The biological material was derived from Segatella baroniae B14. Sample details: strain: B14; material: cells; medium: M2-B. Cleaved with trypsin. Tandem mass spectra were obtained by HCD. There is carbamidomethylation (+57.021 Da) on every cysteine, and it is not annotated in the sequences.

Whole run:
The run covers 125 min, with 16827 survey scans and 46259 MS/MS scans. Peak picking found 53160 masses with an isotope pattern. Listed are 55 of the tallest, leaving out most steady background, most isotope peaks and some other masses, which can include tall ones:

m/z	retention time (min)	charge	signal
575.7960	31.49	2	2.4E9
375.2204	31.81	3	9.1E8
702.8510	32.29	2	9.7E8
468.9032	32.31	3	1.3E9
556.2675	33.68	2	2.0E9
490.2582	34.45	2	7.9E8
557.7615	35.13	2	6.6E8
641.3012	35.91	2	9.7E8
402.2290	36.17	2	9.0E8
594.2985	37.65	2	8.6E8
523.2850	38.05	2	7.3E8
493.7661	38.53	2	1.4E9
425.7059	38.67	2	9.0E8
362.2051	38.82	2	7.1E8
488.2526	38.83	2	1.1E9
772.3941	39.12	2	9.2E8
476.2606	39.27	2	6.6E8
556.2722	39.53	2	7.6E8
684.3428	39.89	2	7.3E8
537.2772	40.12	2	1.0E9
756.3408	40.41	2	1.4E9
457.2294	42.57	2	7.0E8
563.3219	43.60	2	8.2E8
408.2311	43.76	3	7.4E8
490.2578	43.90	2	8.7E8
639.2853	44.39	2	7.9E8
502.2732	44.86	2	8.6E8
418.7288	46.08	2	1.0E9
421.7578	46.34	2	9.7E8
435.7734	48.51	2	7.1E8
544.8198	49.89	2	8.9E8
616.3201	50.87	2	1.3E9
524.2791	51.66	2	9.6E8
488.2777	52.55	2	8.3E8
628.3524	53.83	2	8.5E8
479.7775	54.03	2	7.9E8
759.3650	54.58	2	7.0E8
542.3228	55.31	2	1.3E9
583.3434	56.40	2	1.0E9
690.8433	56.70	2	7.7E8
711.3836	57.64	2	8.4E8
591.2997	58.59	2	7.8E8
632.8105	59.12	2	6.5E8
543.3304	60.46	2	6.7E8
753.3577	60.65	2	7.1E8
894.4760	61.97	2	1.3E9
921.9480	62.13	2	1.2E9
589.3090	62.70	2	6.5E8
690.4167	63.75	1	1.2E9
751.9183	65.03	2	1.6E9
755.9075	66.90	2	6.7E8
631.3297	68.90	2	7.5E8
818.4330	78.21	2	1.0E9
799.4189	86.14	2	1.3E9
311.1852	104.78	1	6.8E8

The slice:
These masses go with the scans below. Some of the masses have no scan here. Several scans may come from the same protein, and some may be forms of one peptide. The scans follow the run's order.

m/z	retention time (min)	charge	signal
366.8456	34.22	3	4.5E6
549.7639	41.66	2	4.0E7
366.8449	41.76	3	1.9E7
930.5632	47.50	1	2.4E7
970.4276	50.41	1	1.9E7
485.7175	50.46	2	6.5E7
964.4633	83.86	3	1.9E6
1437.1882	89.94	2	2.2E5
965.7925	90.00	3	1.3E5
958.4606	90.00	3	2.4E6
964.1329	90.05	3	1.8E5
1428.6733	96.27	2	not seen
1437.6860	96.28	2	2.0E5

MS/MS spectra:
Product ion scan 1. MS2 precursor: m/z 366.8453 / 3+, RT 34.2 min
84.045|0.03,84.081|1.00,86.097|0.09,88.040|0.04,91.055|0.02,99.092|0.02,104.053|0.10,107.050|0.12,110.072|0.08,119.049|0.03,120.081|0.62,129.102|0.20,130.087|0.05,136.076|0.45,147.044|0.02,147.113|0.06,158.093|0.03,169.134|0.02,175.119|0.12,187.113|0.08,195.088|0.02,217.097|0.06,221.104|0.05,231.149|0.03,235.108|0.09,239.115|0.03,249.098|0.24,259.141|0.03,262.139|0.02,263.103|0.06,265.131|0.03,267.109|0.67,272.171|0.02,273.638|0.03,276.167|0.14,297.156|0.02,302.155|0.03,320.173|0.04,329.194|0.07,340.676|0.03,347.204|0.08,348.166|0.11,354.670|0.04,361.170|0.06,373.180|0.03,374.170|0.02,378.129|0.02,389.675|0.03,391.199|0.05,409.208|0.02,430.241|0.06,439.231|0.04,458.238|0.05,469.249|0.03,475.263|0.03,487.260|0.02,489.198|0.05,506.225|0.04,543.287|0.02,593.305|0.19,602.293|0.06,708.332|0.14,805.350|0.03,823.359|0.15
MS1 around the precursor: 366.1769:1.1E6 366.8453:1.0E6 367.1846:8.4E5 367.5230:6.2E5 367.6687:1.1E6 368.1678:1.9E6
Suggested sequence: KDFEEQFR [tentative] or KFDEEQFR [speculative]
The peaks leave doubt about the order of one residue pair.
Protein: Uncharacterized protein (PBR_2836, D8DT83, Segatella baroniae), if the peptide is right
Peak labels under the best match:
* 175.119 = y1
* 708.332 = y5
* 354.670 = y5 2+
* 391.199 = b3
* 158.093 = y1-NH3
* 373.180 = b3-H2O
* 374.170 = b3-NH3
* 361.170 = precursor-NH3 3+
* 84.045 = imm E-H2O
* 84.081 = imm K-NH3
* 88.040 = imm D
* 120.081 = imm F

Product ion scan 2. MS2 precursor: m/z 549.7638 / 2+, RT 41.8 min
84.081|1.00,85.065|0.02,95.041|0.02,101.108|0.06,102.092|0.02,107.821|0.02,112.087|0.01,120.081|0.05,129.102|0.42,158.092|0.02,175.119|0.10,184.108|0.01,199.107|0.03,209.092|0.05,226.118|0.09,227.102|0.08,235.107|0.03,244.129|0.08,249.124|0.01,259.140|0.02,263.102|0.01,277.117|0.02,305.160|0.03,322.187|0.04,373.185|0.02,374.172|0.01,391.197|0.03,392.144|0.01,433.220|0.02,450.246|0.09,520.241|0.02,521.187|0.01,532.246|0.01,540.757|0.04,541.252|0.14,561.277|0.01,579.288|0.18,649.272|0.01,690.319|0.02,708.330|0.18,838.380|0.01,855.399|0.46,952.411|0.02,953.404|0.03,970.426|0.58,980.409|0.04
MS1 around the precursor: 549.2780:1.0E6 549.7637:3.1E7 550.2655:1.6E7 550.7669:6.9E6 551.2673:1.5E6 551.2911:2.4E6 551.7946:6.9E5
Suggested sequence: KDFEEQFR [firm]
Protein: Uncharacterized protein (PBR_2836, D8DT83, Segatella baroniae)
Peak labels:
* 175.119 = y1
* 322.187 = y2
* 450.246 = y3
* 579.288 = y4
* 708.330 = y5
* 855.399 = y6
* 970.426 = y7
* 244.129 = b2
* 391.197 = b3
* 520.241 = b4
* 158.092 = y1-NH3
* 305.160 = y2-NH3
* 433.220 = y3-NH3
* 561.277 = y4-H2O
* 690.319 = y5-H2O
* 838.380 = y6-NH3
* 952.411 = y7-H2O
* 953.404 = y7-NH3
* 226.118 = b2-H2O
* 227.102 = b2-NH3
* 373.185 = b3-H2O
* 374.172 = b3-NH3
* 101.108 = a1
* 540.757 = precursor-H2O 2+
* 541.252 = precursor-NH3 2+
* 235.107 = int(DF-CO)
* 249.124 = int(FE-CO)
* 263.102 = int(DF)
* 277.117 = int(FE)
* 392.144 = int(DFE)
* 521.187 = int(DFEE)
* 84.081 = imm K-NH3
* 112.087 = imm R-NH3
* 120.081 = imm F

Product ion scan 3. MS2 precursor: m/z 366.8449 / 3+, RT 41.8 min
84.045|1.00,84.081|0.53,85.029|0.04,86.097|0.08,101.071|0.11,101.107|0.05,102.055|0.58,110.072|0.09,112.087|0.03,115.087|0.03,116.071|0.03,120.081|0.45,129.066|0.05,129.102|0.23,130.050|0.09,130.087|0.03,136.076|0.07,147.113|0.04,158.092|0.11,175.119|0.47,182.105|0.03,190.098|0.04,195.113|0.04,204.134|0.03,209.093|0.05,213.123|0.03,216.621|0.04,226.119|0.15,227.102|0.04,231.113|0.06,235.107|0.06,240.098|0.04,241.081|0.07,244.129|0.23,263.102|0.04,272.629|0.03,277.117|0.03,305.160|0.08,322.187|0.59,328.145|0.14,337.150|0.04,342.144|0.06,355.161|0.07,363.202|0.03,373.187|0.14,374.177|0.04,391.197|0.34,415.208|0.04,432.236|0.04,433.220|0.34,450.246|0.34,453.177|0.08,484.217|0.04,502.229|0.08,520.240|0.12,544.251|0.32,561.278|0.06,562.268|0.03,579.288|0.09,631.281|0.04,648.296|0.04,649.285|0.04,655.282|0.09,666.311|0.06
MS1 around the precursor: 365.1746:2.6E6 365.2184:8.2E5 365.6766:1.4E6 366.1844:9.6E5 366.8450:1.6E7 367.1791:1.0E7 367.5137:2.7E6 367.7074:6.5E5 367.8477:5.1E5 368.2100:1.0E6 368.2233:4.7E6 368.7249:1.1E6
Same neutral mass as scan 2, in a different charge state and at about the same time. The peaks in common include that scan's b2, b3, b4, y1, y2, y3 and y4.
Suggested sequence: KDFEEQFR [firm]
Protein: Uncharacterized protein (PBR_2836, D8DT83, Segatella baroniae)
Peak labels:
* 175.119 = y1
* 322.187 = y2
* 450.246 = y3
* 579.288 = y4
* 244.129 = b2
* 391.197 = b3
* 520.240 = b4
* 649.285 = b5
* 158.092 = y1-NH3
* 305.160 = y2-NH3
* 432.236 = y3-H2O
* 433.220 = y3-NH3
* 561.278 = y4-H2O
* 226.119 = b2-H2O
* 227.102 = b2-NH3
* 373.187 = b3-H2O
* 502.229 = b4-H2O
* 101.107 = a1
* 363.202 = a3
* 235.107 = int(DF-CO)
* 263.102 = int(DF)
* 277.117 = int(FE)
* 84.045 = imm E-H2O
* 84.081 = imm K-NH3
* 101.071 = imm Q
* 102.055 = imm E
* 112.087 = imm R-NH3
* 120.081 = imm F

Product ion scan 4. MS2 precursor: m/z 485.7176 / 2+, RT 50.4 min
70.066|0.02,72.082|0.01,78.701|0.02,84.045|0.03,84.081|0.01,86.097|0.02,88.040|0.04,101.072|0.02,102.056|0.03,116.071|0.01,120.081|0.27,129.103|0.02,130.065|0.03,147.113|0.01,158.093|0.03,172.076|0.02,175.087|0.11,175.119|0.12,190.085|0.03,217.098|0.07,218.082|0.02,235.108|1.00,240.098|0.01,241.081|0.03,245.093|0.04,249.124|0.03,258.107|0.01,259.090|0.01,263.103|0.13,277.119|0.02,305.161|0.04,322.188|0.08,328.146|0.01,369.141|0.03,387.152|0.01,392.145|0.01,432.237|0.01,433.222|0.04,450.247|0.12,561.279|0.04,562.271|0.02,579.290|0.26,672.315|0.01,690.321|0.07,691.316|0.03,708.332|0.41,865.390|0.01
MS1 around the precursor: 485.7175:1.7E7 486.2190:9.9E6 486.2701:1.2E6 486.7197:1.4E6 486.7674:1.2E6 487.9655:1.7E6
Relative to scan 3, this peptide measures about 128.09 Da lighter. The peaks in common include that scan's y1, y2, y3 and y4. Moved by the same mass: scan 3's b3 to 263.103 (b2 here), b4 to 392.145 (b3 here).
Suggested sequence: DFEEQFR [firm]
Protein: Uncharacterized protein (PBR_2836, D8DT83, Segatella baroniae)
Peak labels:
* 175.119 = y1
* 322.188 = y2
* 450.247 = y3
* 579.290 = y4
* 708.332 = y5
* 263.103 = b2
* 392.145 = b3
* 158.093 = y1-NH3
* 305.161 = y2-NH3
* 432.237 = y3-H2O
* 433.222 = y3-NH3
* 561.279 = y4-H2O
* 690.321 = y5-H2O
* 245.093 = b2-H2O
* 88.040 = a1
* 235.108 = a2
* 240.098 = int(EQ-H2O)
* 249.124 = int(FE-CO)
* 258.107 = int(EQ)
* 277.119 = int(FE)
* 369.141 = int(EEQ-H2O)
* 387.152 = int(EEQ)
* 84.045 = imm E-H2O
* 101.072 = imm Q
* 102.056 = imm E
* 120.081 = imm F

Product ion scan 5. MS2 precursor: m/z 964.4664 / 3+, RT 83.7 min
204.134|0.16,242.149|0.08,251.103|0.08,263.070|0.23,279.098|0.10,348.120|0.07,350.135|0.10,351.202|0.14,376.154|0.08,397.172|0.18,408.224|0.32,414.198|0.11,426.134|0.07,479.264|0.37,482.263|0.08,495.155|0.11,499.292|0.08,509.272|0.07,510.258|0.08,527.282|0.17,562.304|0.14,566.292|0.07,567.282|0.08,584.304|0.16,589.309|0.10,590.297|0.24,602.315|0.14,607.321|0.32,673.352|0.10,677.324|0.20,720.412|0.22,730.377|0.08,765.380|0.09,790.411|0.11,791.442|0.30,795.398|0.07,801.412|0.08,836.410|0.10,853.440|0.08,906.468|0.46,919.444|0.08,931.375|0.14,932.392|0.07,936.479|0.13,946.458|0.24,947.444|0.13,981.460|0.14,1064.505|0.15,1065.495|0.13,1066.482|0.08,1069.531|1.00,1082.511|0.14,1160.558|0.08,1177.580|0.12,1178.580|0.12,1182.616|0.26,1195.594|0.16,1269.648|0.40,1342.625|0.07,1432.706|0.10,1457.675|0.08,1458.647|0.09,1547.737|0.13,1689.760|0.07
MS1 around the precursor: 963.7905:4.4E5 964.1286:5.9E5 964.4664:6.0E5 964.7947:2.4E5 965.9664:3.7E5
Suggested sequence: QLDGLGPNGETIM[+15.9949]DYSIYDAIQAGFGK isolated at M+2 [good]
Protein: Uncharacterized protein (PBR_2836, D8DT83, Segatella baroniae)
Peak labels:
* 204.134 = y2
* 351.202 = y3
* 408.224 = y4
* 479.264 = y5
* 607.321 = y6
* 791.442 = y8
* 906.468 = y9
* 1069.531 = y10
* 1182.616 = y11
* 1269.648 = y12
* 1432.706 = y13
* 1547.737 = y14
* 242.149 = b2
* 414.198 = b4
* 527.282 = b5
* 584.304 = b6
* 795.398 = b8
* 981.460 = b10
* 1082.511 = b11
* 1195.594 = b12
* 1342.625 = b13
* 590.297 = y6-NH3
* 397.172 = b4-NH3
* 509.272 = b5-H2O
* 510.258 = b5-NH3
* 566.292 = b6-H2O
* 567.282 = b6-NH3
* 1064.505 = b11-H2O
* 1177.580 = b12-H2O
* 251.103 = int(YS)
* 263.070 = int(M[+15.9949]D)
* 279.098 = int(DY)
* 350.135 = int(YDA)
* 376.154 = int(IM[+15.9949]D)
* 426.134 = int(M[+15.9949]DY)
* 1178.580 = b12-H2O 13C

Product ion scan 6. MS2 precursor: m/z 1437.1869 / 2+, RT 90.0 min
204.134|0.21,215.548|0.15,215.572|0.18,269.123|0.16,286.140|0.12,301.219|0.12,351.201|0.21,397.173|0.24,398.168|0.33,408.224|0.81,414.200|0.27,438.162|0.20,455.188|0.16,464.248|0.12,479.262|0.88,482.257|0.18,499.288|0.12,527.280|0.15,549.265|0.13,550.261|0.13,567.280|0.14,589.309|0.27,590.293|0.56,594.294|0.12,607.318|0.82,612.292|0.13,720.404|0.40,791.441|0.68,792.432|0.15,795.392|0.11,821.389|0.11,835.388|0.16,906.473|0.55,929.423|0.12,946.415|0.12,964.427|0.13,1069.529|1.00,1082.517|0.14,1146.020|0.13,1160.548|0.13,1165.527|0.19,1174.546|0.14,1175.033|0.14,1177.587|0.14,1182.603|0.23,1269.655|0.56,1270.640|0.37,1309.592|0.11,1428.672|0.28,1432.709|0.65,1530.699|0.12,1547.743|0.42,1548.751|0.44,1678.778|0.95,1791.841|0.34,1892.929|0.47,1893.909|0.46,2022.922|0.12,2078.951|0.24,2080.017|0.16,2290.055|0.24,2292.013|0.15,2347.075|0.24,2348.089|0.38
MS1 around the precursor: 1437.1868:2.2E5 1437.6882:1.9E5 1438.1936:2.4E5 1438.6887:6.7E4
Suggested sequence: QLDGLGPNGETIMDYSIYDAIQAGFGK [firm]
Protein: Uncharacterized protein (PBR_2836, D8DT83, Segatella baroniae)
Peak labels:
* 204.134 = y2
* 351.201 = y3
* 408.224 = y4
* 479.262 = y5
* 607.318 = y6
* 720.404 = y7
* 791.441 = y8
* 906.473 = y9
* 1069.529 = y10
* 1182.603 = y11
* 1269.655 = y12
* 1432.709 = y13
* 1547.743 = y14
* 1678.778 = y15
* 1791.841 = y16
* 1892.929 = y17
* 2078.951 = y19
* 2290.055 = y21
* 2347.075 = y22
* 414.200 = b4
* 527.280 = b5
* 795.392 = b8
* 1082.517 = b11
* 590.293 = y6-NH3
* 1530.699 = y14-NH3
* 1165.527 = y22-NH3 2+
* 397.173 = b4-NH3
* 567.280 = b6-NH3
* 835.388 = b9-NH3
* 964.427 = b10-NH3
* 1177.587 = b12-H2O
* 1309.592 = b13-NH3
* 499.288 = a5
* 1428.672 = precursor-NH3 2+
* 269.123 = int(GPN)
* 286.140 = int(LDG)
* 398.168 = int(PNGE)
* 1548.751 = y14 13C
* 2348.089 = y22 13C

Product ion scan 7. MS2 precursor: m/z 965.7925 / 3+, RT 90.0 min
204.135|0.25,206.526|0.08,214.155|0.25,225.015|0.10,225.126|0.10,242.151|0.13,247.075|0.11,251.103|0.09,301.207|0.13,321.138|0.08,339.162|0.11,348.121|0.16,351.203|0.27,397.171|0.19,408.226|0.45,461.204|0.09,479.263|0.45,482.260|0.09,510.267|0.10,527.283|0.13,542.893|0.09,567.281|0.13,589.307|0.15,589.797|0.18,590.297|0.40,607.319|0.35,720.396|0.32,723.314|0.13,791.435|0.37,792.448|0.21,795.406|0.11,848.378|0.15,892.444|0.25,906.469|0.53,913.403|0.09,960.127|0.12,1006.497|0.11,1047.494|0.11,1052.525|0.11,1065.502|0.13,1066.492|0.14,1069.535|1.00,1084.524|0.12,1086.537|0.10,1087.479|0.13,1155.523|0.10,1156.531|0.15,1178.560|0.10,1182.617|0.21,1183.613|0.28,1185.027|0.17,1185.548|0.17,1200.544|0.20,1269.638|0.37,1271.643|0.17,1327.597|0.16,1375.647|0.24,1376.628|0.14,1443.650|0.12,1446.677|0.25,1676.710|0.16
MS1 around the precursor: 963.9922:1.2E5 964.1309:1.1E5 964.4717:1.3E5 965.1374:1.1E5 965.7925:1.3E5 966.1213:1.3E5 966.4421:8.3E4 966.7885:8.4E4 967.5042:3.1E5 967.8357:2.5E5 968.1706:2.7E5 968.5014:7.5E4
Relative to scan 6, this peptide measures about 22.00 Da heavier. Shared peaks include scan 6's y5, y6, y7, y8, y9, y10, y11 and y12.
Suggested sequence: QLDGLGPNGETIMDYSIYDAIQAGFGK with a sodium ion in place of a proton (+21.982 Da) (unlocalised) [good]
Protein: Uncharacterized protein (PBR_2836, D8DT83, Segatella baroniae)
Peak labels:
* 204.135 = y2
* 351.203 = y3
* 408.226 = y4
* 479.263 = y5
* 607.319 = y6
* 720.396 = y7
* 791.435 = y8
* 906.469 = y9
* 1069.535 = y10
* 1182.617 = y11
* 1269.638 = y12
* 1156.531 = y21 2+
* 1185.027 = y22 2+
* 1327.597 = y25 2+
* 242.151 = b2
* 527.283 = b5
* 795.406 = b8
* 590.297 = y6-NH3
* 1052.525 = y10-NH3
* 1375.647 = y26-NH3 2+
* 225.126 = b2-NH3
* 339.162 = b3-H2O
* 397.171 = b4-NH3
* 567.281 = b6-NH3
* 1087.479 = b11-NH3
* 1200.544 = b12-NH3
* 214.155 = a2
* 960.127 = precursor-NH3 3+
* 247.075 = int(MD)
* 251.103 = int(YS)
* 461.204 = int(TIMD)
* 1183.613 = y11 13C

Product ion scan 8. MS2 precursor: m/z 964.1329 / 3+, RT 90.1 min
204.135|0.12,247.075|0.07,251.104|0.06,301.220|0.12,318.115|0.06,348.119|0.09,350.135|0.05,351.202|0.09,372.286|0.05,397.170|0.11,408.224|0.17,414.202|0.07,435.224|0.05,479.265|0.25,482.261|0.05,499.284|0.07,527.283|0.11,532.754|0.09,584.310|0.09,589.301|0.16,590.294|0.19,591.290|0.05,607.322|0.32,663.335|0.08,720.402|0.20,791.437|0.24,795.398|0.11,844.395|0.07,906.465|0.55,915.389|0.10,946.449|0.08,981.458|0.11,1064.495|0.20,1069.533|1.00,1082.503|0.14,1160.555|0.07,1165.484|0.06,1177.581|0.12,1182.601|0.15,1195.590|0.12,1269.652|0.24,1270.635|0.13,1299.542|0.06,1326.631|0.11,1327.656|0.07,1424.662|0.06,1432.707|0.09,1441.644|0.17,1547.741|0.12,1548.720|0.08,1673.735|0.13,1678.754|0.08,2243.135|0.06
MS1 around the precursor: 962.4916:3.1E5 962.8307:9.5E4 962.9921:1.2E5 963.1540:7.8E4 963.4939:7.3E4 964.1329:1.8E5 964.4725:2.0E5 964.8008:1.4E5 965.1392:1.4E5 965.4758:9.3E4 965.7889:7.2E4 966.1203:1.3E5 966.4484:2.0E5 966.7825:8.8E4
Suggested sequence: QLDGLGPNGETIM[+15.9949]DYSIYDAIQAGFGK isolated at M+1 [good]
Protein: Uncharacterized protein (PBR_2836, D8DT83, Segatella baroniae)
Peak labels:
* 204.135 = y2
* 351.202 = y3
* 408.224 = y4
* 479.265 = y5
* 607.322 = y6
* 720.402 = y7
* 791.437 = y8
* 906.465 = y9
* 1069.533 = y10
* 1182.601 = y11
* 1269.652 = y12
* 1432.707 = y13
* 1547.741 = y14
* 414.202 = b4
* 527.283 = b5
* 584.310 = b6
* 795.398 = b8
* 981.458 = b10
* 1082.503 = b11
* 1195.590 = b12
* 590.294 = y6-NH3
* 946.449 = y17-NH3 2+
* 397.170 = b4-NH3
* 663.335 = b7-H2O
* 1064.495 = b11-H2O
* 1177.581 = b12-H2O
* 499.284 = a5
* 251.104 = int(YS)
* 350.135 = int(YDA)

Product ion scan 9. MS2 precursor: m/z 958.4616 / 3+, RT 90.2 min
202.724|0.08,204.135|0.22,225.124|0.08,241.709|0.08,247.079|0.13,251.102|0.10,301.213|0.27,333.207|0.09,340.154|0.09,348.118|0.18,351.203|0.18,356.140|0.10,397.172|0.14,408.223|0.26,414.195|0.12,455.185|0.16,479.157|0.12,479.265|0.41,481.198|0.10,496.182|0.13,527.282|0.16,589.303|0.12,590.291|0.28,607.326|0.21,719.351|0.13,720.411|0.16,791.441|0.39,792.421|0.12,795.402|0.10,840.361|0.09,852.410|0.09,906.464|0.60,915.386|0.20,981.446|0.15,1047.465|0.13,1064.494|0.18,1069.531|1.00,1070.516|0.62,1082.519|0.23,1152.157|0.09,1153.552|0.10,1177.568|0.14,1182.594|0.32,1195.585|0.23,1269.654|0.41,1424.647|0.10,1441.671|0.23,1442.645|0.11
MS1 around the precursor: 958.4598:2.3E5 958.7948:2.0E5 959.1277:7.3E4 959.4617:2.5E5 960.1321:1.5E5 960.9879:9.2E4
Same neutral mass as scan 6, in a different charge state and at about the same time. Recurring here: that scan's y5, y6, y7, y8, y9, y10, y11 and y12.
Suggested sequence: QLDGLGPNGETIMDYSIYDAIQAGFGK [firm]
Protein: Uncharacterized protein (PBR_2836, D8DT83, Segatella baroniae)
Peak labels:
* 204.135 = y2
* 351.203 = y3
* 408.223 = y4
* 479.265 = y5
* 607.326 = y6
* 720.411 = y7
* 791.441 = y8
* 906.464 = y9
* 1069.531 = y10
* 1182.594 = y11
* 1269.654 = y12
* 414.195 = b4
* 527.282 = b5
* 795.402 = b8
* 852.410 = b9
* 981.446 = b10
* 1082.519 = b11
* 1195.585 = b12
* 1441.671 = b14
* 590.291 = y6-NH3
* 225.124 = b2-NH3
* 340.154 = b3-NH3
* 397.172 = b4-NH3
* 1064.494 = b11-H2O
* 1177.568 = b12-H2O
* 1424.647 = b14-NH3
* 251.102 = int(YS)

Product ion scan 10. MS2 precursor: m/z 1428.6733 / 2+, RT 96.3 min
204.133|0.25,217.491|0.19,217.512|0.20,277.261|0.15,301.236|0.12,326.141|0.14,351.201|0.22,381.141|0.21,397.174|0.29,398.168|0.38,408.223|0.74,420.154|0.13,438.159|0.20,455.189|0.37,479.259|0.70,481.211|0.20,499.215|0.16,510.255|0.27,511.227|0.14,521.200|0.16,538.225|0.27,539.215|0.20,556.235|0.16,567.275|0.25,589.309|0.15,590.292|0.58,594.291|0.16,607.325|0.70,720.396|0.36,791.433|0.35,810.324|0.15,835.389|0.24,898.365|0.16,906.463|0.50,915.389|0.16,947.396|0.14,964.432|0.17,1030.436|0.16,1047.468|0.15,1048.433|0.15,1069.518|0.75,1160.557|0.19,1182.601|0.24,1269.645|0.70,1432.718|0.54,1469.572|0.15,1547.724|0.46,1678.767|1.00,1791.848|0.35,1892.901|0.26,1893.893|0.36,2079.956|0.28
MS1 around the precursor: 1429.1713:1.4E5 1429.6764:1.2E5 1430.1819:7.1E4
Against scan 6, the neutral mass is about 17.03 Da lighter. The peaks in common include that scan's y10, y11, y12, y13, y14, y15, y16 and y17. Shifted by that mass: that scan's b4 to 397.174, b5 to 510.255.
Suggested sequence: [-17.0265]-QLDGLGPNGETIMDYSIYDAIQAGFGK [firm]
Protein: Uncharacterized protein (PBR_2836, D8DT83, Segatella baroniae)
Peak labels:
* 204.133 = y2
* 351.201 = y3
* 408.223 = y4
* 479.259 = y5
* 607.325 = y6
* 720.396 = y7
* 791.433 = y8
* 906.463 = y9
* 1069.518 = y10
* 1182.601 = y11
* 1269.645 = y12
* 1432.718 = y13
* 1547.724 = y14
* 1678.767 = y15
* 1791.848 = y16
* 1892.901 = y17
* 397.174 = b4
* 510.255 = b5
* 567.275 = b6
* 835.389 = b9
* 964.432 = b10
* 590.292 = y6-NH3
* 947.396 = b10-NH3
* 1047.468 = b11-H2O
* 1160.557 = b12-H2O
* 398.168 = int(PNGE)
* 499.215 = int(PNGET)
* 1893.893 = y17 13C

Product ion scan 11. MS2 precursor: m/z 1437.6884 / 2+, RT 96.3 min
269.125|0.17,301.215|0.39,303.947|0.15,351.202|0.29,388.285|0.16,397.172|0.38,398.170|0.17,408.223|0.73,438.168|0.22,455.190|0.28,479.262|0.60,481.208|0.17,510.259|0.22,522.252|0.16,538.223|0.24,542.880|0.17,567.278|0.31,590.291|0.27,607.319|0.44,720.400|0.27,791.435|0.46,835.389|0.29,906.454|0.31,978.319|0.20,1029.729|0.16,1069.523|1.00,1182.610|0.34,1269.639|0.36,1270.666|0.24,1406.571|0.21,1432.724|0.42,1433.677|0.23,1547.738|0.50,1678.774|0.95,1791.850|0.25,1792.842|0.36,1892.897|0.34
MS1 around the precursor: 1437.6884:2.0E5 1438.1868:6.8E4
Suggested sequence: QLDGLGPNGETIMDYSIYDAIQAGFGK isolated at M+1 [good]
Protein: Uncharacterized protein (PBR_2836, D8DT83, Segatella baroniae)
Peak labels:
* 351.202 = y3
* 408.223 = y4
* 479.262 = y5
* 607.319 = y6
* 720.400 = y7
* 791.435 = y8
* 906.454 = y9
* 1069.523 = y10
* 1182.610 = y11
* 1269.639 = y12
* 1432.724 = y13
* 1547.738 = y14
* 1678.774 = y15
* 1791.850 = y16
* 1892.897 = y17
* 590.291 = y6-NH3
* 397.172 = b4-NH3
* 510.259 = b5-NH3
* 567.278 = b6-NH3
* 835.389 = b9-NH3
* 269.125 = int(GPN)
* 1792.842 = y16 13C

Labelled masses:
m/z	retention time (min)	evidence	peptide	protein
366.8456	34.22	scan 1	KDFEEQFR (only a guess)	Uncharacterized protein (D8DT83), if the peptide is right
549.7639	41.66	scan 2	KDFEEQFR	Uncharacterized protein (D8DT83)
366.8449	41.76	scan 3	KDFEEQFR	Uncharacterized protein (D8DT83)
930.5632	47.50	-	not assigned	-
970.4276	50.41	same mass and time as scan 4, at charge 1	DFEEQFR	Uncharacterized protein (D8DT83)
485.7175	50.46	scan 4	DFEEQFR	Uncharacterized protein (D8DT83)
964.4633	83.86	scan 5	QLDGLGPNGETIM[+15.9949]DYSIYDAIQAGFGK isolated at M+2	Uncharacterized protein (D8DT83)
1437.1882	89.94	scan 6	QLDGLGPNGETIMDYSIYDAIQAGFGK	Uncharacterized protein (D8DT83)
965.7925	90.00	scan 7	QLDGLGPNGETIMDYSIYDAIQAGFGK, carrying a sodium ion in place of a proton (+21.982 Da) at an undetermined site	Uncharacterized protein (D8DT83)
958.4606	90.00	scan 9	QLDGLGPNGETIMDYSIYDAIQAGFGK	Uncharacterized protein (D8DT83)
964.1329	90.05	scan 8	QLDGLGPNGETIM[+15.9949]DYSIYDAIQAGFGK isolated at M+1	Uncharacterized protein (D8DT83)
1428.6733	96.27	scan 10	[-17.0265]-QLDGLGPNGETIMDYSIYDAIQAGFGK	Uncharacterized protein (D8DT83)
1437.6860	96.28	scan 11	QLDGLGPNGETIMDYSIYDAIQAGFGK isolated at M+1	Uncharacterized protein (D8DT83)

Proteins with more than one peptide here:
- Scans 2, 3, 4, 5, 6, 7, 8, 9, 10 and 11: 3 peptides of Uncharacterized protein (PBR_2836, D8DT83, Segatella baroniae). These scans cover residues 21-47 and 54-61 of its 304 residues. Scan 1 may belong here too.